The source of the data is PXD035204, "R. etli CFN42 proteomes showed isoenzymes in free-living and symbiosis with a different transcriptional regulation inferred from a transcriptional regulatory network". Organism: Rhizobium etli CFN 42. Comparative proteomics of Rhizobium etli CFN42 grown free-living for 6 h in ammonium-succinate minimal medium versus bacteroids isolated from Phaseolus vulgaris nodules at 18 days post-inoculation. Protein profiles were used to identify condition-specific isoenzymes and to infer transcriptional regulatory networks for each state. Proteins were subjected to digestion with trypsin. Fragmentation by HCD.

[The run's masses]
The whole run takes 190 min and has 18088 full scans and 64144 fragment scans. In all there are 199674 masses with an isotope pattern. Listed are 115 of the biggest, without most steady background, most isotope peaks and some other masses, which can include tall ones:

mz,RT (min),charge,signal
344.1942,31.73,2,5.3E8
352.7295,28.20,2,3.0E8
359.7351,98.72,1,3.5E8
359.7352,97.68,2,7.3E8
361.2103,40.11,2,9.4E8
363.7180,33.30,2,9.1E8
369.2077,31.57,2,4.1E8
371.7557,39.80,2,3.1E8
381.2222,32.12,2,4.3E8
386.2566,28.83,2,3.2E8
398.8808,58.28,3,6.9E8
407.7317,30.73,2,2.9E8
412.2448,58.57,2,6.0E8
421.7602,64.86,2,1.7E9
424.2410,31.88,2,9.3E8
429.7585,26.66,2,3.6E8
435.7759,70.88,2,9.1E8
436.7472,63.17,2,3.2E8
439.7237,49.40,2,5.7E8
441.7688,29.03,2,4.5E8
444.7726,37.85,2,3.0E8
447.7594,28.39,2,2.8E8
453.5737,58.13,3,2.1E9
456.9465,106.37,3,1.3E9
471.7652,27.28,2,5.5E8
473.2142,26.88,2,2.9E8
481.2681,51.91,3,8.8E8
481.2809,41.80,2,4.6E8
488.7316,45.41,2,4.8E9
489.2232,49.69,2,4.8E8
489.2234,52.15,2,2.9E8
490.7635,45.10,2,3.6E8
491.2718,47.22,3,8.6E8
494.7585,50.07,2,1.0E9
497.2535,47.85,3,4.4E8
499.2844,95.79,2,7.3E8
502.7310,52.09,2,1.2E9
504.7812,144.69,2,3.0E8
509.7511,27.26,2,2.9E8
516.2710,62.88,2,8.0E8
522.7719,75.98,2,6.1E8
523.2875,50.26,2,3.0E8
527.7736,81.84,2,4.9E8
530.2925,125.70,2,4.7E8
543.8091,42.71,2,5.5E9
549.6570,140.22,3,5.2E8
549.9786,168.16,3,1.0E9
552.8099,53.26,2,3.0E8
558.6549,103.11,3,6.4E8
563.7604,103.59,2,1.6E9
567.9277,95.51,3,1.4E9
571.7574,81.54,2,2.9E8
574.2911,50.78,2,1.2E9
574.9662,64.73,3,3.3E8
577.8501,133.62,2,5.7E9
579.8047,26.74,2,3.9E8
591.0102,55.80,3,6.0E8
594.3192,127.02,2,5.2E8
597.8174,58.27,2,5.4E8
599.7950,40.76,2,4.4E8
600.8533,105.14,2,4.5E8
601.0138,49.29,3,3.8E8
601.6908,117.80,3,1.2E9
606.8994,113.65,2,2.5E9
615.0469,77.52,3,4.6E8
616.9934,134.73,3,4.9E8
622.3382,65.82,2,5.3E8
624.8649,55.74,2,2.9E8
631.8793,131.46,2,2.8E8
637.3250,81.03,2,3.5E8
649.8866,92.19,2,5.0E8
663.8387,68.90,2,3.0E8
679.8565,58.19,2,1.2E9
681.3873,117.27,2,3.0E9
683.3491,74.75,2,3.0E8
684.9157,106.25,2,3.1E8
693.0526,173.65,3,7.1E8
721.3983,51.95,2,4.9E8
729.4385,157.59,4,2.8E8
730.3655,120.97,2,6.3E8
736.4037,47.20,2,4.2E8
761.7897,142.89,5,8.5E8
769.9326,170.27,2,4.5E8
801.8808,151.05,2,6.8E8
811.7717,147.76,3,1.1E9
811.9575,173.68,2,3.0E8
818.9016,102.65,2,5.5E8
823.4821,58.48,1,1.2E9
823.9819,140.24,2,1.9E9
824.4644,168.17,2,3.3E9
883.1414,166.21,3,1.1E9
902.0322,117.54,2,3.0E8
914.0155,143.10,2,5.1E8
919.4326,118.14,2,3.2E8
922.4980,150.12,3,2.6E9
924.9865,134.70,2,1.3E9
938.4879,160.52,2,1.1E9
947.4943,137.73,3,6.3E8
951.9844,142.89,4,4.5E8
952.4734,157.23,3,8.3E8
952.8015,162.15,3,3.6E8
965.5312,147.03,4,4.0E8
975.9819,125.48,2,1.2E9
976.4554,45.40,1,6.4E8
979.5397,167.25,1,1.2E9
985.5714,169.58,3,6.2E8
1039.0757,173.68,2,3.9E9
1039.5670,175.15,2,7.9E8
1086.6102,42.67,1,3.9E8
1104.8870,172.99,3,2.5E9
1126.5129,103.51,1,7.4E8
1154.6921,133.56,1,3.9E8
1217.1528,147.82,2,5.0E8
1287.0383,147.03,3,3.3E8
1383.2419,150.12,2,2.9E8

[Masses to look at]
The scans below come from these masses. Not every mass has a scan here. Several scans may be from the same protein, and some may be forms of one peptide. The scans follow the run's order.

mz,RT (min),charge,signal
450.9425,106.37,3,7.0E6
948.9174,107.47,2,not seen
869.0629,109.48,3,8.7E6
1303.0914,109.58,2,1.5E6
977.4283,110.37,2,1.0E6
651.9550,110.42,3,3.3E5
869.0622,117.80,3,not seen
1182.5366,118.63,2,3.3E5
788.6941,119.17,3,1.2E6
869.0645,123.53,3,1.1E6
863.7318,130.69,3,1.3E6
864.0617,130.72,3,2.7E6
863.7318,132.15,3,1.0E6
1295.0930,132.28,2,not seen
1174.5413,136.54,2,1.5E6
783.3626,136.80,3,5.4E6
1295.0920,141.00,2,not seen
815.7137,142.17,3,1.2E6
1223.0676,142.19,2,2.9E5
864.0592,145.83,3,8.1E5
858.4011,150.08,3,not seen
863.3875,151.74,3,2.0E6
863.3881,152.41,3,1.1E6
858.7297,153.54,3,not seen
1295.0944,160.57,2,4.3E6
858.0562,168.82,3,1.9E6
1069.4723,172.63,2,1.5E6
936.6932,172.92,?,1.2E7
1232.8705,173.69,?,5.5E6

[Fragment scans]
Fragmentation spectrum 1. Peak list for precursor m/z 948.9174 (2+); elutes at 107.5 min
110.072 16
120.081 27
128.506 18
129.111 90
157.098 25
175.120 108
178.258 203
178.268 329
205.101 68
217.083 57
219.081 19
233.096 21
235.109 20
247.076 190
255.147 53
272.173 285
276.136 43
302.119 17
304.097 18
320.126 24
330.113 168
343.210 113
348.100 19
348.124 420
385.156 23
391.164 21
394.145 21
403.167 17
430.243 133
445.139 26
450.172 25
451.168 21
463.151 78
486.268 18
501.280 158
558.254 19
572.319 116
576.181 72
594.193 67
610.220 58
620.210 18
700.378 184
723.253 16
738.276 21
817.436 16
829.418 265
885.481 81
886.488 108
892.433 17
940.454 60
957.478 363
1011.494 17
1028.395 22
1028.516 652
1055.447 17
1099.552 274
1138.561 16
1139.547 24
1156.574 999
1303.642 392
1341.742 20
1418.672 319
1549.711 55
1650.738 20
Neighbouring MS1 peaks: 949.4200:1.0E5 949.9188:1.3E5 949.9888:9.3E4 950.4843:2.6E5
Assignments:
175.120	y1
272.173	y2
343.210	y3
430.243	y4
501.280	y5
572.319	y6
700.378	y7
829.418	y8
957.478	y9
1028.516	y10
1099.552	y11
1156.574	y12
1303.642	y13
1418.672	y14
1549.711	y15
247.076	b2
348.124	b3
594.193	b5
255.147	y2-NH3
940.454	y9-NH3
1011.494	y10-NH3
1138.561	y12-H2O
1139.547	y12-NH3
330.113	b3-H2O
576.181	b5-H2O
723.253	b6-H2O
219.081	a2
320.126	a3
205.101	int(TM-CO)
217.083	int(DT)
233.096	int(TM)
276.136	int(FGA)
391.164	int(DFGA)
394.145	int(MDF)
451.168	int(MDFG)
463.151	int(DTMD)
120.081	imm. F
Interpretation: MDTMDFGAAQEQAASAPR
Match confidence: 0.99
Source protein: Monophenol monooxygenase protein (RHE_PD00076, Q8KIL0)

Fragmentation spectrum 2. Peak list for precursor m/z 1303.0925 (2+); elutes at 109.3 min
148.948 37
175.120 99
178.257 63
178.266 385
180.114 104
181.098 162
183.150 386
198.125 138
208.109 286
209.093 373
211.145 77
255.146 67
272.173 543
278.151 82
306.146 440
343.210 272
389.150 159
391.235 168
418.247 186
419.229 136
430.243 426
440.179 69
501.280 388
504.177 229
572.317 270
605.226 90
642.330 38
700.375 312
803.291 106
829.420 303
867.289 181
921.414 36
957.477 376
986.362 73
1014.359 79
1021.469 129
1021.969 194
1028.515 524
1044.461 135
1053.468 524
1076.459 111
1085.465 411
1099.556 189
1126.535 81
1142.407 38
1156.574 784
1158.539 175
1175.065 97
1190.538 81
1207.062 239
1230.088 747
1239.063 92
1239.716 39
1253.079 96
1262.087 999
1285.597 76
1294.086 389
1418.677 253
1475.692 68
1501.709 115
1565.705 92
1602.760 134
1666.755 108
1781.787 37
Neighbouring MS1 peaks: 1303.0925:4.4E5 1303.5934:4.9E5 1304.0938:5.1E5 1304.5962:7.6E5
Against scan 1, this peptide measures about 708.35 Da heavier. The peaks in common include that scan's y6, y7, y8, y9, y10, y11, y12 and y14.
Assignments:
175.120	y1
272.173	y2
343.210	y3
430.243	y4
501.280	y5
572.317	y6
700.375	y7
829.420	y8
957.477	y9
1028.515	y10
1099.556	y11
1156.574	y12
1418.677	y14
1565.705	y15
1666.755	y16
1781.787	y17
1085.465	y21++
1190.538	y23++
1239.063	y24++
255.146	y2-NH3
1501.709	y15-CH4SO
1602.760	y16-CH4SO
1053.468	y21-CH4SO++
1076.459	y21-H2O++
1158.539	y23-CH4SO++
1207.062	y24-CH4SO++
208.109	b2-H2O
209.093	b2-NH3
306.146	b3-NH3
418.247	b4-H2O
419.229	b4-NH3
921.414	b9-H2O
198.125	a2
1294.086	parent-H2O++
183.150	int(PL-CO)
211.145	int(PL)
389.150	int(PSGM[Oxidation])
504.177	int(PSGM[Oxidation]D)
605.226	int(PSGM[Oxidation]DT)
Interpretation: QPPLPSGM[Oxidation]DTM[Oxidation]DFGAAQEQAASAPR
Match confidence: 0.99
Source protein: Monophenol monooxygenase protein (RHE_PD00076, Q8KIL0)

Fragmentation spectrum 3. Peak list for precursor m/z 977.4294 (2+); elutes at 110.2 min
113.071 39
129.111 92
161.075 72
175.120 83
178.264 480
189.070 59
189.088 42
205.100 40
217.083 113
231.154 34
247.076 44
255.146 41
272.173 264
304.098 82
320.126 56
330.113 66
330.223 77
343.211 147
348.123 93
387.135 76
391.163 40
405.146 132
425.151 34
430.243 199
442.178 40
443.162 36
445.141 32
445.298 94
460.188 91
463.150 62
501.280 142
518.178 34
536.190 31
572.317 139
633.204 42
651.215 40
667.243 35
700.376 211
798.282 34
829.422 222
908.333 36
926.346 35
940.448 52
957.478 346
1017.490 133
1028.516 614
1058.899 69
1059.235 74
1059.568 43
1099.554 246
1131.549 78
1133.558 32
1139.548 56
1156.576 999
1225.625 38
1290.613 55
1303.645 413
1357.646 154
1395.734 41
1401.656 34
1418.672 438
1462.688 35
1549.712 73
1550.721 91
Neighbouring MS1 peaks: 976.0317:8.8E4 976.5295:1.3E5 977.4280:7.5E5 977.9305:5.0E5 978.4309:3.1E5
Against scan 1, this peptide measures about 57.02 Da heavier. Shared peaks include that scan's y8, y9, y10, y11, y12, y13, y14 and y15. Moved by the same mass: that scan's b2 to 304.098 (b3 here), b3 to 405.146 (b4 here), b5 to 651.215 (b6 here).
Assignments:
175.120	y1
272.173	y2
343.211	y3
430.243	y4
501.280	y5
572.317	y6
700.376	y7
829.422	y8
957.478	y9
1028.516	y10
1099.554	y11
1156.576	y12
1303.645	y13
1418.672	y14
1549.712	y15
189.070	b2
304.098	b3
405.146	b4
536.190	b5
651.215	b6
798.282	b7
926.346	b9
255.146	y2-NH3
940.448	y9-NH3
1139.548	y12-NH3
1401.656	y14-NH3
387.135	b4-H2O
518.178	b5-H2O
633.204	b6-H2O
908.333	b9-H2O
161.075	a2
189.088	int(DT-CO)
205.100	int(FG)
217.083	int(DT)
247.076	int(MD)
320.126	int(DFG)
330.113	int(MDT-H2O)
348.123	int(MDT)
391.163	int(DFGA)
463.150	int(DTMD)
1550.721	y15 iso1
Interpretation: GMDTMDFGAAQEQAASAPR
Match confidence: 0.99
Source protein: Monophenol monooxygenase protein (RHE_PD00076, Q8KIL0)

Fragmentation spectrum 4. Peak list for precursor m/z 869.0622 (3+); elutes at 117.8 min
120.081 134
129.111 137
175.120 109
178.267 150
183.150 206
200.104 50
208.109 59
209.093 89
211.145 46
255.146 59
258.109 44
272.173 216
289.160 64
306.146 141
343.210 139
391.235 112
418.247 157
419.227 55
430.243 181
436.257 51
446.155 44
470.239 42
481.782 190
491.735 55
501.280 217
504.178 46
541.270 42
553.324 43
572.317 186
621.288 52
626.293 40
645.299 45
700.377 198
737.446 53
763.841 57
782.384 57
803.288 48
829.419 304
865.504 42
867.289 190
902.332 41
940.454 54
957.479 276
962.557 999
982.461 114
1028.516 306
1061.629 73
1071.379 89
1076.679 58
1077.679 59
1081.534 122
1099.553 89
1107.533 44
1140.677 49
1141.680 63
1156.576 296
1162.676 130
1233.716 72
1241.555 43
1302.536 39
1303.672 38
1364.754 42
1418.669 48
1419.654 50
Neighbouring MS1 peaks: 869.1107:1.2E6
Same neutral mass as scan 2, at another charge, but 9 min later. Shared peaks include that scan's y6, y7, y8, y9, y10, y11, y12 and y14.
Assignments:
175.120	y1
272.173	y2
343.210	y3
430.243	y4
501.280	y5
572.317	y6
700.377	y7
829.419	y8
957.479	y9
1028.516	y10
1099.553	y11
1156.576	y12
1418.669	y14
436.257	b4
1302.536	b12
255.146	y2-NH3
940.454	y9-NH3
470.239	y9-H2O++
1081.534	y11-H2O
541.270	y11-H2O++
208.109	b2-H2O
209.093	b2-NH3
306.146	b3-NH3
418.247	b4-H2O
419.227	b4-NH3
183.150	int(PL-CO)
200.104	int(AQ)
211.145	int(PL)
258.109	int(QE)
504.178	int(PSGM[Oxidation]D)
120.081	imm. F
Interpretation: QPPLPSGM[Oxidation]DTM[Oxidation]DFGAAQEQAASAPR
Match confidence: 0.99
Source protein: Monophenol monooxygenase protein (RHE_PD00076, Q8KIL0)
Apparently also in the isolation window: QREPDGVAEVC[Carbamidomethyl]MATVPQALHAAVR [z=3] - y5 553.324, b5 626.293, y7 737.446, b7 782.384, y8 865.504, y9 962.557, b9 982.461, y10 1061.629, y11 1162.676, y12 1233.716, y13 1364.754

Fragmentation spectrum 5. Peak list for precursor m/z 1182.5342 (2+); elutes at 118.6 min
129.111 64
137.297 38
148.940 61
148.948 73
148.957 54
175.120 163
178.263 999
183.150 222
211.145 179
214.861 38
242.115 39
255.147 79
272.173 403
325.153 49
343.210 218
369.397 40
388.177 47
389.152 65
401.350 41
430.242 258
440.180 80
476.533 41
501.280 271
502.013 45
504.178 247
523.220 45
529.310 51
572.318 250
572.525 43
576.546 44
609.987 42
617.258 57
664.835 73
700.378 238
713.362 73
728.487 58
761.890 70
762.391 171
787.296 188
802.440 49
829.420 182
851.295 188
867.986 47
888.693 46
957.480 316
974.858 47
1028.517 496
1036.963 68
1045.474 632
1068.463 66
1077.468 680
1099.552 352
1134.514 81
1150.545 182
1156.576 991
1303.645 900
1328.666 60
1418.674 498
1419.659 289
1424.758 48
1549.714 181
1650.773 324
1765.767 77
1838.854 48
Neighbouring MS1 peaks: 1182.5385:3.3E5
Compared with scan 4, the neutral mass is about 241.11 Da lighter. Shared peaks include that scan's y6, y7, y8, y9, y10, y11, y12 and y14.
Assignments:
175.120	y1
272.173	y2
343.210	y3
430.242	y4
501.280	y5
572.318	y6
700.378	y7
829.420	y8
957.480	y9
1028.517	y10
1099.552	y11
1156.576	y12
1303.645	y13
1418.674	y14
1549.714	y15
1650.773	y16
1077.468	y21++
211.145	b2
255.147	y2-NH3
1045.474	y21-CH4SO++
1068.463	y21-H2O++
183.150	a2
1150.545	parent-CH4SO++
242.115	int(PSG)
389.152	int(PSGM[Oxidation])
504.178	int(PSGM[Oxidation]D)
Interpretation: PLPSGM[Oxidation]DTMDFGAAQEQAASAPR
Match confidence: 0.99
Source protein: Monophenol monooxygenase protein (RHE_PD00076, Q8KIL0)

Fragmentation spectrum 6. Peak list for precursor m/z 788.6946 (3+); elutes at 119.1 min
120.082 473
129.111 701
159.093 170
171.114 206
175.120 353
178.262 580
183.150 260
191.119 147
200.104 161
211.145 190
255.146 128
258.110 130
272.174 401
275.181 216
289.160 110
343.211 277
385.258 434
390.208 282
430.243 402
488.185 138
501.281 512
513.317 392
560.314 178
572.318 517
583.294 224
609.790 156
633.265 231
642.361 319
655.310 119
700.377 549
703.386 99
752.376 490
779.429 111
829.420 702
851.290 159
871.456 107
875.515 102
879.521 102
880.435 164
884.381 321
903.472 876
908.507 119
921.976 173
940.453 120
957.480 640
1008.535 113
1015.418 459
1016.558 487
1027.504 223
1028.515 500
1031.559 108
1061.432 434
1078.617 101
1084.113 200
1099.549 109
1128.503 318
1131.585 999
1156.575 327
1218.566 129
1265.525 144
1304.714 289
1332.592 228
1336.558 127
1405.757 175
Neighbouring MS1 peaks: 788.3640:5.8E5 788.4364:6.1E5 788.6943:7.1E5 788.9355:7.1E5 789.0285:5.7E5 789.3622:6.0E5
The same neutral mass as scan 5, at another charge and at about the same time. A modification may sit on another residue here, which would move the fragments between the two sites. The peaks in common include that scan's y5, y6, y7, y8, y9, y10, y11 and y12.
Assignments:
175.120	y1
272.174	y2
343.211	y3
430.243	y4
501.281	y5
572.318	y6
700.377	y7
829.420	y8
957.480	y9
1028.515	y10
1099.549	y11
1156.575	y12
211.145	b2
583.294	b6
1061.432	b10
1265.525	b12
1336.558	b13
255.146	y2-NH3
940.453	y9-NH3
183.150	a2
200.104	int(GAA)
488.185	int(PSGMD)
120.082	imm. F
Interpretation: PLPSGMDTM[Oxidation]DFGAAQEQAASAPR
Match confidence: 0.90
Alternative assignments: PLPSGM[Oxidation]DTMDFGAAQEQAASAPR (0.10)
Positional isomers that this scan does not fully resolve.
Source protein: Monophenol monooxygenase protein (RHE_PD00076, Q8KIL0)

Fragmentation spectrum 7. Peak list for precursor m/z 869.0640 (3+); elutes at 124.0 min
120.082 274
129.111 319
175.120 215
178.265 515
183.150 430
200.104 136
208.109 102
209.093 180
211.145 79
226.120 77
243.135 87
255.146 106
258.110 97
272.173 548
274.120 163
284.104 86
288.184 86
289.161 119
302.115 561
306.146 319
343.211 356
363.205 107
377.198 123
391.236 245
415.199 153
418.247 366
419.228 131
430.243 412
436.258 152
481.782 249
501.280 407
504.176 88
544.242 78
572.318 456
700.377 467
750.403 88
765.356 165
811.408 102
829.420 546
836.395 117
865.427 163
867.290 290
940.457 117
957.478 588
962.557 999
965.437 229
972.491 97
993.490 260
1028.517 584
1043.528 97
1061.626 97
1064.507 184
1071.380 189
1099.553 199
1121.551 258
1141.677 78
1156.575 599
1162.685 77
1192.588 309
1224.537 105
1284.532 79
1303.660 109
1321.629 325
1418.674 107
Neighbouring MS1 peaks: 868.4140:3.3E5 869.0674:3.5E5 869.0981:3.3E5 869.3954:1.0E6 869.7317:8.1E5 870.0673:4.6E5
Same neutral mass as scan 2, in a different charge state, but 15 min later. The peaks in common include scan 2's y6, y7, y8, y9, y10, y11, y12 and y14.
Assignments:
175.120	y1
272.173	y2
343.211	y3
430.243	y4
501.280	y5
572.318	y6
700.377	y7
829.420	y8
957.478	y9
1028.517	y10
1099.553	y11
1156.575	y12
1418.674	y14
226.120	b2
436.258	b4
255.146	y2-NH3
811.408	y8-H2O
940.457	y9-NH3
208.109	b2-H2O
209.093	b2-NH3
306.146	b3-NH3
418.247	b4-H2O
419.228	b4-NH3
1284.532	b12-H2O
183.150	int(PL-CO)
200.104	int(AQ)
211.145	int(PL)
258.110	int(QE)
504.176	int(PSGM[Oxidation]D)
120.082	imm. F
Interpretation: QPPLPSGM[Oxidation]DTM[Oxidation]DFGAAQEQAASAPR
Match confidence: 0.99
Source protein: Monophenol monooxygenase protein (RHE_PD00076, Q8KIL0)

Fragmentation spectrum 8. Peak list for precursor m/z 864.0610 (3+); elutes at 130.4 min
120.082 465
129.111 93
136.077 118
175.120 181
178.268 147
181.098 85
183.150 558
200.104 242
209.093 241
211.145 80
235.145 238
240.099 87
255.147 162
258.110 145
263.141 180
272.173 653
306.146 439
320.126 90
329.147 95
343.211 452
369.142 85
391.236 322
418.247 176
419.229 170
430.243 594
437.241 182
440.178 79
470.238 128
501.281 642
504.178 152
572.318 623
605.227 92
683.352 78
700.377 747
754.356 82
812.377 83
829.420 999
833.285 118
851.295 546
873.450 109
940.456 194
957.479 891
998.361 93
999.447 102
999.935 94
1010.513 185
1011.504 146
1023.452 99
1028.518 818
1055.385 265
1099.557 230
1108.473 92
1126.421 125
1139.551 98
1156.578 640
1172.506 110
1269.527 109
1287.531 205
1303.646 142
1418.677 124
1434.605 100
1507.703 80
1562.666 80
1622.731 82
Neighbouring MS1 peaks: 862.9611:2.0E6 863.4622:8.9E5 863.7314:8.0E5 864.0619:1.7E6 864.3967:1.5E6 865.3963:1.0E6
Compared with scan 4, the neutral mass is about 15.00 Da lighter. Shared peaks include that scan's y6, y7, y8, y9, y10, y11, y12 and y14. Shifted by that mass: scan 4's b12 to 1287.531.
Assignments:
175.120	y1
272.173	y2
343.211	y3
430.243	y4
501.281	y5
572.318	y6
700.377	y7
829.420	y8
957.479	y9
1028.518	y10
1099.557	y11
1156.578	y12
1303.646	y13
1418.677	y14
437.241	b4
1172.506	b11
1287.531	b12
1434.605	b13
1562.666	b15
255.147	y2-NH3
683.352	y7-NH3
940.456	y9-NH3
470.238	y9-H2O++
1010.513	y10-H2O
1139.551	y12-NH3
209.093	b2-H2O
306.146	b3-H2O
419.229	b4-H2O
1023.452	b10-H2O
1269.527	b12-H2O
183.150	int(PL-CO)
200.104	int(AQ)
211.145	int(PL)
240.099	int(QE-H2O)
258.110	int(QE)
320.126	int(DFG)
329.147	int(AQE)
504.178	int(PSGM[Oxidation]D)
605.227	int(PSGM[Oxidation]DT)
120.082	imm. F
Interpretation: Q[Deamidated]PPLPSGM[Oxidation]DTMDFGAAQEQAASAPR
Match confidence: 0.90
Alternative assignments: Q[Deamidated]PPLPSGMDTM[Oxidation]DFGAAQEQAASAPR (0.05)
Positional isomers that this scan does not fully resolve.
Source protein: Monophenol monooxygenase protein (RHE_PD00076, Q8KIL0)

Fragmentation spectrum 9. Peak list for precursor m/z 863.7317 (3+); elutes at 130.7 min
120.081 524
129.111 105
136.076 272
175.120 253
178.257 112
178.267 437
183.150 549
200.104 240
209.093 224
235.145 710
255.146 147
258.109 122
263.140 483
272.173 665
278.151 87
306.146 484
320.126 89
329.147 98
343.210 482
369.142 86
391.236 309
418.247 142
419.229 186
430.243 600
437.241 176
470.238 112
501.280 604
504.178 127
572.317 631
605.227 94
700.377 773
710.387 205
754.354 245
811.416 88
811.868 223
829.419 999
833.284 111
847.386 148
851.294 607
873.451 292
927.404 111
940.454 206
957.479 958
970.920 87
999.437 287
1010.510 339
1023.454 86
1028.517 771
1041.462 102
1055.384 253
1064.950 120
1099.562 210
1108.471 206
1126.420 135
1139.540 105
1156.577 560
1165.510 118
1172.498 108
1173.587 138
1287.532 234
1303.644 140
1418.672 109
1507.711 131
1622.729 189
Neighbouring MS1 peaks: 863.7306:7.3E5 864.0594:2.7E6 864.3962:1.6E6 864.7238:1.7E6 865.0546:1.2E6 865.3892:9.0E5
Against scan 4, this peptide measures about 15.99 Da lighter. Recurring here: scan 4's y6, y7, y8, y9, y10, y11, y12 and y14.
Assignments:
175.120	y1
272.173	y2
343.210	y3
430.243	y4
501.280	y5
572.317	y6
700.377	y7
829.419	y8
957.479	y9
1028.517	y10
1099.562	y11
1156.577	y12
1303.644	y13
1418.672	y14
255.146	y2-NH3
278.151	y6-NH3++
811.416	y8-H2O
940.454	y9-NH3
470.238	y9-H2O++
1010.510	y10-H2O
1139.540	y12-NH3
209.093	b2-NH3
306.146	b3-NH3
418.247	b4-H2O
419.229	b4-NH3
1023.454	b10-NH3
200.104	int(AQ)
258.109	int(QE)
320.126	int(DFG)
329.147	int(AQE)
504.178	int(PSGM[Oxidation]D)
605.227	int(PSGM[Oxidation]DT)
120.081	imm. F
Interpretation: QPPLPSGM[Oxidation]DTMDFGAAQEQAASAPR
Match confidence: 0.80
Alternative assignments: QPPLPSGMDTM[Oxidation]DFGAAQEQAASAPR (0.15)
Positional isomers that this scan does not fully resolve.
Source protein: Monophenol monooxygenase protein (RHE_PD00076, Q8KIL0)

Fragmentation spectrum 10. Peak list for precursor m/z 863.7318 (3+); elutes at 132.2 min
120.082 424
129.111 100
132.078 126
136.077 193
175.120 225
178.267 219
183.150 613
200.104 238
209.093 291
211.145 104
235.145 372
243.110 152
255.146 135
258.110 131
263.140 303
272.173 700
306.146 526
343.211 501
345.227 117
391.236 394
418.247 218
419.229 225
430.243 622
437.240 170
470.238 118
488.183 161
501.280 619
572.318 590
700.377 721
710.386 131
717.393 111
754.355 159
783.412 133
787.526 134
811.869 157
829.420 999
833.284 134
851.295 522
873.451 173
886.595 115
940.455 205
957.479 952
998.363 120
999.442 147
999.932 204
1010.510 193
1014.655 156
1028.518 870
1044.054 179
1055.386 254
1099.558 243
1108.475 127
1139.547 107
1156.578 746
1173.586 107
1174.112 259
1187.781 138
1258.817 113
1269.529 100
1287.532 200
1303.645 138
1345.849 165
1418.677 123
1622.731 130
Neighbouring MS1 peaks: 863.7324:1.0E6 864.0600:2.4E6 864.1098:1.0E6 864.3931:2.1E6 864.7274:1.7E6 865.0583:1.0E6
Compared with scan 4, this peptide measures about 15.99 Da lighter. The peaks in common include scan 4's y6, y7, y8, y9, y10, y11, y12 and y14.
Assignments:
175.120	y1
272.173	y2
343.211	y3
430.243	y4
501.280	y5
572.318	y6
700.377	y7
829.420	y8
957.479	y9
1028.518	y10
1099.558	y11
1156.578	y12
1303.645	y13
1418.677	y14
255.146	y2-NH3
940.455	y9-NH3
470.238	y9-H2O++
1010.510	y10-H2O
1139.547	y12-NH3
209.093	b2-NH3
306.146	b3-NH3
418.247	b4-H2O
419.229	b4-NH3
1269.529	b12-NH3
183.150	int(PL-CO)
200.104	int(AQ)
211.145	int(PL)
258.110	int(QE)
120.082	imm. F
Interpretation: QPPLPSGM[Oxidation]DTMDFGAAQEQAASAPR
Match confidence: 0.60
Alternative assignments: QPPLPSGMDTM[Oxidation]DFGAAQEQAASAPR (0.35)
Positional isomers that this scan does not fully resolve.
Source protein: Monophenol monooxygenase protein (RHE_PD00076, Q8KIL0)

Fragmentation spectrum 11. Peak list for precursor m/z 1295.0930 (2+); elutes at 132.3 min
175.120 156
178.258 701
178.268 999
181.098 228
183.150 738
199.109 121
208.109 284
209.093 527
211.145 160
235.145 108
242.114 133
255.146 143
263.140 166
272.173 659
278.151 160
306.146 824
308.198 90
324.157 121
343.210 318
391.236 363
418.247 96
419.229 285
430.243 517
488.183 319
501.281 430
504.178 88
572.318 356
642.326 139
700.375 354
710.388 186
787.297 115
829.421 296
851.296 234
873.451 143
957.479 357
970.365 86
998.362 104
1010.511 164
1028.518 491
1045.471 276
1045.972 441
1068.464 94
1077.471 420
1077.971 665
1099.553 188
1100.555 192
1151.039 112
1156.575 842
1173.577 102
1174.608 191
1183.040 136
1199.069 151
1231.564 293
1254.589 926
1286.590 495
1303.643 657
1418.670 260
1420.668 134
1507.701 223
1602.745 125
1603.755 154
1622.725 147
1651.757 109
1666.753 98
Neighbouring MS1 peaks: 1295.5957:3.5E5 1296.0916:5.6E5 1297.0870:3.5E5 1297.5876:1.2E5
Against scan 4, this peptide measures about 15.99 Da lighter. The peaks in common include that scan's y6, y7, y8, y9, y10, y11, y12 and y14.
Assignments:
175.120	y1
272.173	y2
343.210	y3
430.243	y4
501.281	y5
572.318	y6
700.375	y7
829.421	y8
957.479	y9
1028.518	y10
1099.553	y11
1156.575	y12
1303.643	y13
1418.670	y14
1666.753	y16
1077.471	y21++
255.146	y2-NH3
1010.511	y10-H2O
1045.471	y21-CH4SO++
1068.464	y21-H2O++
208.109	b2-H2O
209.093	b2-NH3
306.146	b3-NH3
418.247	b4-H2O
419.229	b4-NH3
1286.590	parent-NH3++
183.150	int(PL-CO)
211.145	int(PL)
242.114	int(PSG)
308.198	int(PPL)
488.183	int(PSGMD)
1045.972	y21-CH4SO++ iso1
1077.971	y21++ iso1
1100.555	y11 iso1
Interpretation: QPPLPSGMDTM[Oxidation]DFGAAQEQAASAPR
Match confidence: 0.85
Alternative assignments: QPPLPSGM[Oxidation]DTMDFGAAQEQAASAPR (0.10)
Positional isomers that this scan does not fully resolve.
Source protein: Monophenol monooxygenase protein (RHE_PD00076, Q8KIL0)

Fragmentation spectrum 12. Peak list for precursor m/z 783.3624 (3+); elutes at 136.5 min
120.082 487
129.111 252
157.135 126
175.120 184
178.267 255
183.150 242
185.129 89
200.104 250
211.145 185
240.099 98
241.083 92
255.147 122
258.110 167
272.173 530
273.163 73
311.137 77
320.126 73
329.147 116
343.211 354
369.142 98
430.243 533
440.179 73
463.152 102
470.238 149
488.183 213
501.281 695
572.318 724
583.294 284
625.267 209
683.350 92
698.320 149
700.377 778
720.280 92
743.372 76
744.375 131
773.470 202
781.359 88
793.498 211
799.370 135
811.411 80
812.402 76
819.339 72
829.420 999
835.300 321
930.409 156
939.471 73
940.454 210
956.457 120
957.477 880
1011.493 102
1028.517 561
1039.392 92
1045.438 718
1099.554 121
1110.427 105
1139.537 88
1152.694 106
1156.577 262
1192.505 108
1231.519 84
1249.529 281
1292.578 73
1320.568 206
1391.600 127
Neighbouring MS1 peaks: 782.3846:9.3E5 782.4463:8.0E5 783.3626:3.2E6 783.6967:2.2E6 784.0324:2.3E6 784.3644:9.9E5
Against scan 5, the neutral mass is about 15.99 Da lighter. Recurring here: scan 5's y5, y6, y7, y8, y9, y10, y11 and y12.
Assignments:
175.120	y1
272.173	y2
343.211	y3
430.243	y4
501.281	y5
572.318	y6
700.377	y7
829.420	y8
957.477	y9
1028.517	y10
1099.554	y11
1156.577	y12
211.145	b2
583.294	b6
698.320	b7
799.370	b8
930.409	b9
1045.438	b10
1192.505	b11
1249.529	b12
1320.568	b13
1391.600	b14
255.147	y2-NH3
683.350	y7-NH3
811.411	y8-H2O
939.471	y9-H2O
940.454	y9-NH3
470.238	y9-H2O++
1011.493	y10-NH3
781.359	b8-H2O
1231.519	b12-H2O
183.150	a2
1292.578	a13
200.104	int(AQ)
240.099	int(QE-H2O)
258.110	int(QE)
311.137	int(AQE-H2O)
320.126	int(DFG)
329.147	int(AQE)
463.152	int(DTMD)
488.183	int(PSGMD)
120.082	imm. F
Interpretation: PLPSGMDTMDFGAAQEQAASAPR
Match confidence: 0.99
Source protein: Monophenol monooxygenase protein (RHE_PD00076, Q8KIL0)

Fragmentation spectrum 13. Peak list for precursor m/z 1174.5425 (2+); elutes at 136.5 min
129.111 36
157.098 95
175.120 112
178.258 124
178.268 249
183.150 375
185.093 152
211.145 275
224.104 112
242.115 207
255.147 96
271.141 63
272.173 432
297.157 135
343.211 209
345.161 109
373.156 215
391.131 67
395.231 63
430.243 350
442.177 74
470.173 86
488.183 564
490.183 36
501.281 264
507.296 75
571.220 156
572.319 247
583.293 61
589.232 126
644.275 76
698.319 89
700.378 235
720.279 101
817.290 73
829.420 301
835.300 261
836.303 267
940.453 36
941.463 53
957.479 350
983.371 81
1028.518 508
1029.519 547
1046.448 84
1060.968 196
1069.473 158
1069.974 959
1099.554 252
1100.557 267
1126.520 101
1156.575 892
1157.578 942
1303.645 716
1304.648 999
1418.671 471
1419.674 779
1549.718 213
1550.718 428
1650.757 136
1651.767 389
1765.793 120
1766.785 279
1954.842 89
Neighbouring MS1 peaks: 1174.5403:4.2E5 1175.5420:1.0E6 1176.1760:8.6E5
The same neutral mass as scan 12, in a different charge state and at about the same time. Recurring here: scan 12's y5, y6, y7, y8, y9, y10, y11 and y12.
Assignments:
175.120	y1
272.173	y2
343.211	y3
430.243	y4
501.281	y5
572.319	y6
700.378	y7
829.420	y8
957.479	y9
1028.518	y10
1099.554	y11
1156.575	y12
1303.645	y13
1418.671	y14
1549.718	y15
1650.757	y16
1765.793	y17
1069.473	y21++
211.145	b2
395.231	b4
583.293	b6
698.319	b7
255.147	y2-NH3
940.453	y9-NH3
1060.968	y21-NH3++
183.150	a2
157.098	int(PS-CO)
185.093	int(PS)
224.104	int(PSG-H2O)
242.115	int(PSG)
271.141	int(AAQ)
373.156	int(PSGM)
391.131	int(SGMD)
488.183	int(PSGMD)
589.232	int(PSGMDT)
1029.519	y10 iso1
1100.557	y11 iso1
1157.578	y12 iso1
1304.648	y13 iso1
1419.674	y14 iso1
Interpretation: PLPSGMDTMDFGAAQEQAASAPR
Match confidence: 0.99
Source protein: Monophenol monooxygenase protein (RHE_PD00076, Q8KIL0)

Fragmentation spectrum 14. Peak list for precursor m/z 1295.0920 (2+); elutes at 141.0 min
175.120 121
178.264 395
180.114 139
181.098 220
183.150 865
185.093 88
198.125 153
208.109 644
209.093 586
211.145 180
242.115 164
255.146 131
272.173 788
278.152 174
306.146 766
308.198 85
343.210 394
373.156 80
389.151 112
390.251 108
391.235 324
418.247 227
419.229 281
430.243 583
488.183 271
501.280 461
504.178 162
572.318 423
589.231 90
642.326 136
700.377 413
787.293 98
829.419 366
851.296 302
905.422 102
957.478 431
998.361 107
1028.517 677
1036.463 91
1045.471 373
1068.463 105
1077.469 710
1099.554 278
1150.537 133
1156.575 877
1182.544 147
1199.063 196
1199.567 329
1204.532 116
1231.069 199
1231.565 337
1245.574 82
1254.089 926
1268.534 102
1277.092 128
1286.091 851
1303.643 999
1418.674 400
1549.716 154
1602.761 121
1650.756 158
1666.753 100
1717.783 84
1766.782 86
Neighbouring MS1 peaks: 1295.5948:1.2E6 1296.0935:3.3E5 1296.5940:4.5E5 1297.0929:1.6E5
Same precursor as scan 11, but 9 min later. A modification may sit on another residue here, which would move the fragments between the two sites. Recurring here: that scan's y8, y9, y10, y11, y12, y13, y14 and y21++.
Assignments:
175.120	y1
272.173	y2
343.210	y3
430.243	y4
501.280	y5
572.318	y6
700.377	y7
829.419	y8
957.478	y9
1028.517	y10
1099.554	y11
1156.575	y12
1303.643	y13
1418.674	y14
1549.716	y15
1650.756	y16
1077.469	y21++
1182.544	y23++
1231.069	y24++
255.146	y2-NH3
1045.471	y21-CH4SO++
1068.463	y21-H2O++
1150.537	y23-CH4SO++
1199.063	y24-CH4SO++
208.109	b2-H2O
209.093	b2-NH3
306.146	b3-NH3
418.247	b4-H2O
419.229	b4-NH3
1268.534	b12-H2O
198.125	a2
1286.091	parent-H2O++
183.150	int(PL-CO)
185.093	int(PS)
211.145	int(PL)
242.115	int(PSG)
308.198	int(PPL)
389.151	int(PSGM[Oxidation])
504.178	int(PSGM[Oxidation]D)
1199.567	y24-CH4SO++ iso1
1231.565	y24++ iso1
Interpretation: QPPLPSGM[Oxidation]DTMDFGAAQEQAASAPR
Match confidence: 0.95
Source protein: Monophenol monooxygenase protein (RHE_PD00076, Q8KIL0)

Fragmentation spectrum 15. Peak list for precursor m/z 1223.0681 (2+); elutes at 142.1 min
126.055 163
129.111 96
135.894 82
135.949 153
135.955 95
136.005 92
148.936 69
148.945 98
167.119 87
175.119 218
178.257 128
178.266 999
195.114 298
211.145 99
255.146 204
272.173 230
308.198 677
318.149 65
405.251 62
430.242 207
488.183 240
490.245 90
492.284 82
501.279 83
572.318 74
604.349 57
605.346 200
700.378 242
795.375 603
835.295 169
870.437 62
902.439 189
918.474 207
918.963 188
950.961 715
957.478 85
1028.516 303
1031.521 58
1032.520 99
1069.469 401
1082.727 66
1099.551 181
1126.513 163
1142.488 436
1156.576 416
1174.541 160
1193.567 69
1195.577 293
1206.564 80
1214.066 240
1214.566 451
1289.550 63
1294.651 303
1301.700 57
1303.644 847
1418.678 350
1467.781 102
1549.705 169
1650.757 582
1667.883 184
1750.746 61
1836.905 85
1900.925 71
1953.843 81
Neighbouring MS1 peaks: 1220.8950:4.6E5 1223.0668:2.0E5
Relative to scan 13, this peptide measures about 97.05 Da heavier. Shared peaks include scan 13's y10, y11, y12, y13, y14, y15, y16 and y21++. Shifted by that mass: that scan's b2 to 308.198 (b3 here), b4 to 492.284 (b5 here), b7 to 795.375 (b8 here).
Assignments:
175.119	y1
272.173	y2
430.242	y4
501.279	y5
572.318	y6
700.378	y7
957.478	y9
1028.516	y10
1099.551	y11
1156.576	y12
1303.644	y13
1418.678	y14
1549.705	y15
1650.757	y16
1953.843	y19
1069.469	y21++
1174.541	y23++
195.114	b2
308.198	b3
405.251	b4
492.284	b5
795.375	b8
1142.488	b11
1289.550	b12
255.146	y2-NH3
167.119	a2
1214.066	parent-H2O++
211.145	int(PL)
488.183	int(PSGMD)
1214.566	parent-H2O++ iso1
Interpretation: PPLPSGMDTMDFGAAQEQAASAPR
Match confidence: 0.99
Source protein: Monophenol monooxygenase protein (RHE_PD00076, Q8KIL0)

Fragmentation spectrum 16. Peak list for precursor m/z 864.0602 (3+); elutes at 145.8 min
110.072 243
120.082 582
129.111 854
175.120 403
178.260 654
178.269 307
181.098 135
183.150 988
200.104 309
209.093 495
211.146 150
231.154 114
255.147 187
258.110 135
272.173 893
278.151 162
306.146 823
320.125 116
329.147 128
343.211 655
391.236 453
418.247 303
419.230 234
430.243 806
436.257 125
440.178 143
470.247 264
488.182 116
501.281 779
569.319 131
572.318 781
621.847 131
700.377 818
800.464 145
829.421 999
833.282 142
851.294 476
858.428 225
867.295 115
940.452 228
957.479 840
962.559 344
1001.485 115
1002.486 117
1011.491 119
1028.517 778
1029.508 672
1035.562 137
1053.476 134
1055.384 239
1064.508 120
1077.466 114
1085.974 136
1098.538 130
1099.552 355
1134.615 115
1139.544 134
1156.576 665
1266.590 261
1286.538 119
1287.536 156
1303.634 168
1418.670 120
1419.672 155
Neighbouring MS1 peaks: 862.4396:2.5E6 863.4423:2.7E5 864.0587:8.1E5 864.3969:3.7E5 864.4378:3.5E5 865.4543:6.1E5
Assignments:
175.120	y1
272.173	y2
343.211	y3
430.243	y4
501.281	y5
572.318	y6
700.377	y7
829.421	y8
957.479	y9
1028.517	y10
1099.552	y11
1156.576	y12
1303.634	y13
1418.670	y14
1077.466	y21++
1287.536	b12
255.147	y2-NH3
278.151	y6-NH3++
940.452	y9-NH3
1011.491	y10-NH3
1139.544	y12-NH3
209.093	b2-H2O
306.146	b3-H2O
419.230	b4-H2O
183.150	int(PL-CO)
200.104	int(AQ)
211.146	int(PL)
258.110	int(QE)
320.125	int(DFG)
329.147	int(AQE)
120.082	imm. F
1419.672	y14 iso1
Interpretation: Q[Deamidated]PPLPSGM[Oxidation]DTMDFGAAQEQAASAPR
Match confidence: 0.45
Alternative assignments: Q[Deamidated]PPLPSGMDTM[Oxidation]DFGAAQEQAASAPR (0.25); QPPLPSGMDTM[Oxidation]DFGAAQEQAASAPR as its M+1 isotope (0.15)
Source protein: Monophenol monooxygenase protein (RHE_PD00076, Q8KIL0)

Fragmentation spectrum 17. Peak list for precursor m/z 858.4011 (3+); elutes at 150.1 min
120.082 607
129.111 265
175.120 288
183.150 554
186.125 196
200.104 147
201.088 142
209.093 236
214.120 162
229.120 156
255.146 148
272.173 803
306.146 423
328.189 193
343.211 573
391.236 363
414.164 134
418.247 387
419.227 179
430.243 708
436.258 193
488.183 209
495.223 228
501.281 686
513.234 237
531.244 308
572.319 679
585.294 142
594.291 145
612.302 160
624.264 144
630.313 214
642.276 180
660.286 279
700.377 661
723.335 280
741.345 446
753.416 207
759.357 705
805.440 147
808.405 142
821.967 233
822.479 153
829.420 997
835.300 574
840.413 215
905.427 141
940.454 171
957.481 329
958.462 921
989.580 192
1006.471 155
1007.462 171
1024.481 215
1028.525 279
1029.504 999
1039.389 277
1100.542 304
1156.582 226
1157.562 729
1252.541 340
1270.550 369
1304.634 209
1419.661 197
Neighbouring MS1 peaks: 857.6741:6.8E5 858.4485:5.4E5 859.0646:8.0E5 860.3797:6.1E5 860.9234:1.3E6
Against scan 14, this peptide measures about 15.99 Da lighter. The peaks in common include that scan's y4, y5, y6, y7, y8, y9, y10 and y12.
Assignments:
175.120	y1
272.173	y2
343.211	y3
430.243	y4
501.281	y5
572.319	y6
700.377	y7
829.420	y8
957.481	y9
1028.525	y10
1156.582	y12
436.258	b4
808.405	b8
1024.481	b10
1270.550	b12
255.146	y2-NH3
940.454	y9-NH3
209.093	b2-NH3
306.146	b3-NH3
418.247	b4-H2O
419.227	b4-NH3
905.427	b9-H2O
1006.471	b10-H2O
1007.462	b10-NH3
1252.541	b12-H2O
200.104	int(AQ)
488.183	int(PSGMD)
120.082	imm. F
Interpretation: QPPLPSGMDTMDFGAAQEQAASAPR
Match confidence: 0.99
Source protein: Monophenol monooxygenase protein (RHE_PD00076, Q8KIL0)

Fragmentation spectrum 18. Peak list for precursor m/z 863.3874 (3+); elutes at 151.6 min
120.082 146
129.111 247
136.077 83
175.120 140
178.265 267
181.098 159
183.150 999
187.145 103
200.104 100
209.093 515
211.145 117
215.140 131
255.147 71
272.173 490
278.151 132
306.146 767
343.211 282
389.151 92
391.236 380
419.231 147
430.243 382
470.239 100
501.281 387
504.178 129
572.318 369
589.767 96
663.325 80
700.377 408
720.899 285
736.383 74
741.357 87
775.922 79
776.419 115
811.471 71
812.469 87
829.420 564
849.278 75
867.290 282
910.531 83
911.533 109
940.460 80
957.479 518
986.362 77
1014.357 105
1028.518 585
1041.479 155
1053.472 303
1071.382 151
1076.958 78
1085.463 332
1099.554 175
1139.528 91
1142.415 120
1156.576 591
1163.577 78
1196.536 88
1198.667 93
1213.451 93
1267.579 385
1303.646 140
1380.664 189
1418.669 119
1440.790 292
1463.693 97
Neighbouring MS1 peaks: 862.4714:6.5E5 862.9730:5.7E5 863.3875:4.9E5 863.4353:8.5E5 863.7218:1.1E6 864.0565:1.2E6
Compared with scan 14, this peptide measures about 1.03 Da lighter. Recurring here: that scan's y7, y8, y9, y10, y11, y12, y13 and y14.
Assignments:
175.120	y1
272.173	y2
343.211	y3
430.243	y4
501.281	y5
572.318	y6
700.377	y7
829.420	y8
957.479	y9
1028.518	y10
1099.554	y11
1156.576	y12
1303.646	y13
1418.669	y14
1085.463	y21++
209.093	b2
306.146	b3
419.231	b4
255.147	y2-NH3
940.460	y9-NH3
470.239	y9-H2O++
1053.472	y21-CH4SO++
1076.958	y21-NH3++
181.098	a2
278.151	a3
391.236	a4
183.150	int(PL-CO)
200.104	int(AQ)
211.145	int(PL)
389.151	int(PSGM[Oxidation])
504.178	int(PSGM[Oxidation]D)
120.082	imm. F
Interpretation: [Gln->pyro-Glu]-QPPLPSGM[Oxidation]DTM[Oxidation]DFGAAQEQAASAPR
Match confidence: 0.99
Source protein: Monophenol monooxygenase protein (RHE_PD00076, Q8KIL0)

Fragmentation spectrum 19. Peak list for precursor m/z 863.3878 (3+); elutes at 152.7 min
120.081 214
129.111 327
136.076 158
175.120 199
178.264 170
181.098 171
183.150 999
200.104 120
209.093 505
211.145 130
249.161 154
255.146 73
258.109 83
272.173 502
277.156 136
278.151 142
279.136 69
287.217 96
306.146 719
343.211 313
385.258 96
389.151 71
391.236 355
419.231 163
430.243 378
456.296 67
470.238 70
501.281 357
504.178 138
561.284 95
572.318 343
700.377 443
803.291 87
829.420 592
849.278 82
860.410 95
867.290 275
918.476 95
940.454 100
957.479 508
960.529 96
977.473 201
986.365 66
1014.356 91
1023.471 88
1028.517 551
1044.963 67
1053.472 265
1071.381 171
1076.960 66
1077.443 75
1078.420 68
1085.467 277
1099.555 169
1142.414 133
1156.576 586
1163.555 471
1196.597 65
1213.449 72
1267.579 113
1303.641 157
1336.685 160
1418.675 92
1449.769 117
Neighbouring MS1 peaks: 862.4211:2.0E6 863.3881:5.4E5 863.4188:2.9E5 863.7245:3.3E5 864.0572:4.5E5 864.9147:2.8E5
Same precursor as scan 18. Recurring here: that scan's y8, y9, y10, y11, y12, y13, y14 and y21++.
Assignments:
175.120	y1
272.173	y2
343.211	y3
430.243	y4
501.281	y5
572.318	y6
700.377	y7
829.420	y8
957.479	y9
1028.517	y10
1099.555	y11
1156.576	y12
1303.641	y13
1418.675	y14
1085.467	y21++
209.093	b2
306.146	b3
419.231	b4
255.146	y2-NH3
940.454	y9-NH3
470.238	y9-H2O++
1053.472	y21-CH4SO++
1076.960	y21-NH3++
181.098	a2
278.151	a3
391.236	a4
183.150	int(PL-CO)
200.104	int(AQ)
211.145	int(PL)
258.109	int(QE)
389.151	int(PSGM[Oxidation])
504.178	int(PSGM[Oxidation]D)
120.081	imm. F
Interpretation: [Gln->pyro-Glu]-QPPLPSGM[Oxidation]DTM[Oxidation]DFGAAQEQAASAPR
Match confidence: 0.99
Source protein: Monophenol monooxygenase protein (RHE_PD00076, Q8KIL0)

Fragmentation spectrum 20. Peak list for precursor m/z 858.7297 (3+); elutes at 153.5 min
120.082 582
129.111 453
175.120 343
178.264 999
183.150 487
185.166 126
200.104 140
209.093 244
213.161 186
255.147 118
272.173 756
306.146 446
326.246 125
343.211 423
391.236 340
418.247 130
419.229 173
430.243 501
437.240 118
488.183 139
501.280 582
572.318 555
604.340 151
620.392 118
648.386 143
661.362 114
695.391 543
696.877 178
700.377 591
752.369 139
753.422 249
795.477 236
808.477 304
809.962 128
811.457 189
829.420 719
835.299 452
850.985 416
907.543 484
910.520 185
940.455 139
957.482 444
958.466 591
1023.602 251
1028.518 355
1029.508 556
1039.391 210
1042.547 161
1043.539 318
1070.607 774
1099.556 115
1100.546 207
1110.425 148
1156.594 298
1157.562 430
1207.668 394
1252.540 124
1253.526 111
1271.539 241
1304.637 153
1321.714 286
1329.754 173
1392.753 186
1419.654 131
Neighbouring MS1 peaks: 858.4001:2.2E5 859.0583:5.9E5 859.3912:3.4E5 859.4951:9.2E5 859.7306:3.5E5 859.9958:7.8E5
Against scan 17, the neutral mass is about 0.99 Da heavier. The peaks in common include scan 17's y1, y2, y3, y4, y5, y6, y7 and y8. Shifted by that mass: that scan's y9 to 958.466, y10 to 1029.508, y12 to 1157.562.
Assignments:
175.120	y1
272.173	y2
343.211	y3
430.243	y4
501.280	y5
572.318	y6
700.377	y7
829.420	y8
958.466	y9
1029.508	y10
1100.546	y11
1157.562	y12
1304.637	y13
1419.654	y14
255.147	y2-NH3
940.455	y9-H2O
209.093	b2-NH3
306.146	b3-NH3
418.247	b4-H2O
419.229	b4-NH3
1252.540	b12-H2O
1253.526	b12-NH3
200.104	int(QA)
488.183	int(PSGMD)
120.082	imm. F
Interpretation: QPPLPSGMDTMDFGAAQ[Deamidated]EQAASAPR
Match confidence: 0.70
Alternative assignments: Q[Deamidated]PPLPSGMDTMDFGAAQEQAASAPR (0.15)
Positional isomers that this scan does not fully resolve.
Source protein: Monophenol monooxygenase protein (RHE_PD00076, Q8KIL0), if the peptide is right

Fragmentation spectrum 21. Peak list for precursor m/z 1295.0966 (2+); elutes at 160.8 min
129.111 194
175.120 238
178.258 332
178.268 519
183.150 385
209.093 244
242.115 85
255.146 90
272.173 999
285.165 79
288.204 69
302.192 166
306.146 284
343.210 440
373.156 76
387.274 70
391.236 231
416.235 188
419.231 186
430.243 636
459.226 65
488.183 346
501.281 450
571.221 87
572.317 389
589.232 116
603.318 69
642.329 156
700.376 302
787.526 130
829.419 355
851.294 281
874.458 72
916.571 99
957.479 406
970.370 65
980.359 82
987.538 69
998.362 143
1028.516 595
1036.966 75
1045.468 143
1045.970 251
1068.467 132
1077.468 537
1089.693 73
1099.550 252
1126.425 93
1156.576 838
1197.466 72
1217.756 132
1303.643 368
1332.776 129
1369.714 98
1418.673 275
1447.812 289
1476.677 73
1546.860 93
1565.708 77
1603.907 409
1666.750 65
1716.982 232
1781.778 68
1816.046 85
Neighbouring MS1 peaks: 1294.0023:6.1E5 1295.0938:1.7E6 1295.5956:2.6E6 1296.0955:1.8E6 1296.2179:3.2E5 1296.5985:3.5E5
Same precursor as scan 11, but 28 min later. Recurring here: that scan's y9, y10, y11, y12, y13, y14, y16 and y21++.
Assignments:
175.120	y1
272.173	y2
343.210	y3
430.243	y4
501.281	y5
572.317	y6
700.376	y7
829.419	y8
957.479	y9
1028.516	y10
1099.550	y11
1156.576	y12
1303.643	y13
1418.673	y14
1565.708	y15
1666.750	y16
1781.778	y17
1077.468	y21++
255.146	y2-NH3
1045.468	y21-CH4SO++
1068.467	y21-H2O++
209.093	b2-NH3
306.146	b3-NH3
419.231	b4-NH3
603.318	b6-NH3
242.115	int(PSG)
373.156	int(PSGM)
488.183	int(PSGMD)
589.232	int(PSGMDT)
1045.970	y21-CH4SO++ iso1
Interpretation: QPPLPSGMDTM[Oxidation]DFGAAQEQAASAPR
Match confidence: 0.99
Source protein: Monophenol monooxygenase protein (RHE_PD00076, Q8KIL0)

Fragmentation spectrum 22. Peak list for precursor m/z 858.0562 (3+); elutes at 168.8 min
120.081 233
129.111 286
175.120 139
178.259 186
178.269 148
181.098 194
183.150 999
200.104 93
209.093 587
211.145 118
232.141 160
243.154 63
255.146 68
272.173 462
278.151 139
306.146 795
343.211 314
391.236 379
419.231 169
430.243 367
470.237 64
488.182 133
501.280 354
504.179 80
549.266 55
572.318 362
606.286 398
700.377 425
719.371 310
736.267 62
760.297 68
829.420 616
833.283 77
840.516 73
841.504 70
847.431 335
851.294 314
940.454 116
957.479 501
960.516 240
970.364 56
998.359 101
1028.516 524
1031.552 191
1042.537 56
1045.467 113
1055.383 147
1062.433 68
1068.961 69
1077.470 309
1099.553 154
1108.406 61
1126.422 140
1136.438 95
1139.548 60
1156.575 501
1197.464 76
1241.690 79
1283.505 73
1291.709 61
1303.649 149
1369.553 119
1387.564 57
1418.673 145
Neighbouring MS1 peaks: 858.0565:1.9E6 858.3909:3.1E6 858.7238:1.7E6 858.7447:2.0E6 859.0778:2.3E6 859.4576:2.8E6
Against scan 18, this peptide measures about 15.99 Da lighter. Shared peaks include scan 18's y7, y8, y9, y10, y11, y12, y13 and y14. Shifted by that mass, divided by the ion's charge: that scan's y21++ to 1077.470.
Assignments:
175.120	y1
272.173	y2
343.211	y3
430.243	y4
501.280	y5
572.318	y6
700.377	y7
829.420	y8
957.479	y9
1028.516	y10
1099.553	y11
1156.575	y12
1303.649	y13
1418.673	y14
1077.470	y21++
209.093	b2
306.146	b3
419.231	b4
255.146	y2-NH3
940.454	y9-NH3
470.237	y9-H2O++
1139.548	y12-NH3
1045.467	y21-CH4SO++
1068.961	y21-NH3++
181.098	a2
278.151	a3
391.236	a4
183.150	int(PL-CO)
200.104	int(AQ)
211.145	int(PL)
504.179	int(PSGM[Oxidation]D)
120.081	imm. F
Interpretation: [Gln->pyro-Glu]-QPPLPSGM[Oxidation]DTMDFGAAQEQAASAPR
Match confidence: 0.60
Alternative assignments: [Gln->pyro-Glu]-QPPLPSGMDTM[Oxidation]DFGAAQEQAASAPR (0.40)
Positional isomers that this scan does not fully resolve.
Source protein: Monophenol monooxygenase protein (RHE_PD00076, Q8KIL0)

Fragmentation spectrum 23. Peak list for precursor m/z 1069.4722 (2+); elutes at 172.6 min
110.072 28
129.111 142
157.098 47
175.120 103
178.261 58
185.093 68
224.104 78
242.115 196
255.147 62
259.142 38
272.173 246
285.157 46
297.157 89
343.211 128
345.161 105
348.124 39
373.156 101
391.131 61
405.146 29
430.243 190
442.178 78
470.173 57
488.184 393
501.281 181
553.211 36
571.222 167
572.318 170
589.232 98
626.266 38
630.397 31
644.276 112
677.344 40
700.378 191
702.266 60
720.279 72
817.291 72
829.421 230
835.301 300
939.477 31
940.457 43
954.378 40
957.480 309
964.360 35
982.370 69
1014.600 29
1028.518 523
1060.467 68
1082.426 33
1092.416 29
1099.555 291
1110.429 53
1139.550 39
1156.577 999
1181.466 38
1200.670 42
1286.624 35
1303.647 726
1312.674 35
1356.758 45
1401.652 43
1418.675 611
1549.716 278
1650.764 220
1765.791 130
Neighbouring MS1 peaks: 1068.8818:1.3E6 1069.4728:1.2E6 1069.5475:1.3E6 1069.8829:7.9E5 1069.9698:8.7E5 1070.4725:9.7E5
Relative to scan 3, the neutral mass is about 184.09 Da heavier. The peaks in common include scan 3's y8, y9, y10, y11, y12, y13, y14 and y15. Moved by the same mass: scan 3's b2 to 373.156 (b4 here), b3 to 488.184 (b5 here), b4 to 589.232 (b6 here), b5 to 720.279 (b7 here), b6 to 835.301 (b8 here).
Assignments:
175.120	y1
272.173	y2
343.211	y3
430.243	y4
501.281	y5
572.318	y6
700.378	y7
829.421	y8
957.480	y9
1028.518	y10
1099.555	y11
1156.577	y12
1303.647	y13
1418.675	y14
1549.716	y15
1650.764	y16
1765.791	y17
185.093	b2
242.115	b3
373.156	b4
488.184	b5
589.232	b6
720.279	b7
835.301	b8
982.370	b9
1110.429	b11
1181.466	b12
255.147	y2-NH3
939.477	y9-H2O
940.457	y9-NH3
1139.550	y12-NH3
1286.624	y13-NH3
1401.652	y14-NH3
224.104	b3-H2O
470.173	b5-H2O
571.222	b6-H2O
702.266	b7-H2O
817.291	b8-H2O
964.360	b9-H2O
1092.416	b11-H2O
157.098	a2
345.161	a4
954.378	a9
1060.467	parent-H2O++
348.124	int(MDT)
391.131	int(SGMD)
405.146	int(GMDT)
Interpretation: PSGMDTMDFGAAQEQAASAPR
Match confidence: 0.99
Source protein: Monophenol monooxygenase protein (RHE_PD00076, Q8KIL0)

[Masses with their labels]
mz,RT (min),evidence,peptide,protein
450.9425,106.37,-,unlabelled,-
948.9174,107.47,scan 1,MDTMDFGAAQEQAASAPR,Monophenol monooxygenase protein (Q8KIL0)
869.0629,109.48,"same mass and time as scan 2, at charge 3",QPPLPSGM[Oxidation]DTM[Oxidation]DFGAAQEQAASAPR,Monophenol monooxygenase protein (Q8KIL0)
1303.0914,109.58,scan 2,QPPLPSGM[Oxidation]DTM[Oxidation]DFGAAQEQAASAPR,Monophenol monooxygenase protein (Q8KIL0)
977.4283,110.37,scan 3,GMDTMDFGAAQEQAASAPR,Monophenol monooxygenase protein (Q8KIL0)
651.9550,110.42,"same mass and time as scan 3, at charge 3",GMDTMDFGAAQEQAASAPR,Monophenol monooxygenase protein (Q8KIL0)
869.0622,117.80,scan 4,QPPLPSGM[Oxidation]DTM[Oxidation]DFGAAQEQAASAPR,Monophenol monooxygenase protein (Q8KIL0)
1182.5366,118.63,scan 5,PLPSGM[Oxidation]DTMDFGAAQEQAASAPR,Monophenol monooxygenase protein (Q8KIL0)
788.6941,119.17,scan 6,PLPSGMDTM[Oxidation]DFGAAQEQAASAPR (site uncertain),Monophenol monooxygenase protein (Q8KIL0)
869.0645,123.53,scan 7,QPPLPSGM[Oxidation]DTM[Oxidation]DFGAAQEQAASAPR,Monophenol monooxygenase protein (Q8KIL0)
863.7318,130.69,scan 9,QPPLPSGM[Oxidation]DTMDFGAAQEQAASAPR (site uncertain),Monophenol monooxygenase protein (Q8KIL0)
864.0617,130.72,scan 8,Q[Deamidated]PPLPSGM[Oxidation]DTMDFGAAQEQAASAPR (site uncertain),Monophenol monooxygenase protein (Q8KIL0)
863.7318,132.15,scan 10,QPPLPSGM[Oxidation]DTMDFGAAQEQAASAPR (site uncertain),Monophenol monooxygenase protein (Q8KIL0)
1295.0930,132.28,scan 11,QPPLPSGMDTM[Oxidation]DFGAAQEQAASAPR (site uncertain),Monophenol monooxygenase protein (Q8KIL0)
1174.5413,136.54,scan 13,PLPSGMDTMDFGAAQEQAASAPR,Monophenol monooxygenase protein (Q8KIL0)
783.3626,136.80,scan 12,PLPSGMDTMDFGAAQEQAASAPR,Monophenol monooxygenase protein (Q8KIL0)
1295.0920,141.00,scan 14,QPPLPSGM[Oxidation]DTMDFGAAQEQAASAPR,Monophenol monooxygenase protein (Q8KIL0)
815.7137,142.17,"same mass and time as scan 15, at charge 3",PPLPSGMDTMDFGAAQEQAASAPR,Monophenol monooxygenase protein (Q8KIL0)
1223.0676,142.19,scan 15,PPLPSGMDTMDFGAAQEQAASAPR,Monophenol monooxygenase protein (Q8KIL0)
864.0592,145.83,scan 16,Q[Deamidated]PPLPSGM[Oxidation]DTMDFGAAQEQAASAPR (modification uncertain),Monophenol monooxygenase protein (Q8KIL0)
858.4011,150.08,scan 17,QPPLPSGMDTMDFGAAQEQAASAPR,Monophenol monooxygenase protein (Q8KIL0)
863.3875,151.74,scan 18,[Gln->pyro-Glu]-QPPLPSGM[Oxidation]DTM[Oxidation]DFGAAQEQAASAPR,Monophenol monooxygenase protein (Q8KIL0)
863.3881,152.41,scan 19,[Gln->pyro-Glu]-QPPLPSGM[Oxidation]DTM[Oxidation]DFGAAQEQAASAPR,Monophenol monooxygenase protein (Q8KIL0)
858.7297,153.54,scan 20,QPPLPSGMDTMDFGAAQ[Deamidated]EQAASAPR (uncertain),"Monophenol monooxygenase protein (Q8KIL0), if the peptide is right"
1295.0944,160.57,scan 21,QPPLPSGMDTM[Oxidation]DFGAAQEQAASAPR,Monophenol monooxygenase protein (Q8KIL0)
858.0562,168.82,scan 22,[Gln->pyro-Glu]-QPPLPSGM[Oxidation]DTMDFGAAQEQAASAPR (site uncertain),Monophenol monooxygenase protein (Q8KIL0)
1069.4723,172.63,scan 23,PSGMDTMDFGAAQEQAASAPR,Monophenol monooxygenase protein (Q8KIL0)
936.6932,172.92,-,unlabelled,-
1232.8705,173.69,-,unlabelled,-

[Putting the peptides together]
- Scans 1, 2, 3, 4, 5, 6, 7, 8, 9, 10, 11, 12, 13, 14, 15, 16, 17, 18, 19, 21, 22 and 23: 6 peptides of Monophenol monooxygenase protein (RHE_PD00076, Q8KIL0). These scans cover residues 476-500 of its 609 residues. Scan 20 may belong here too.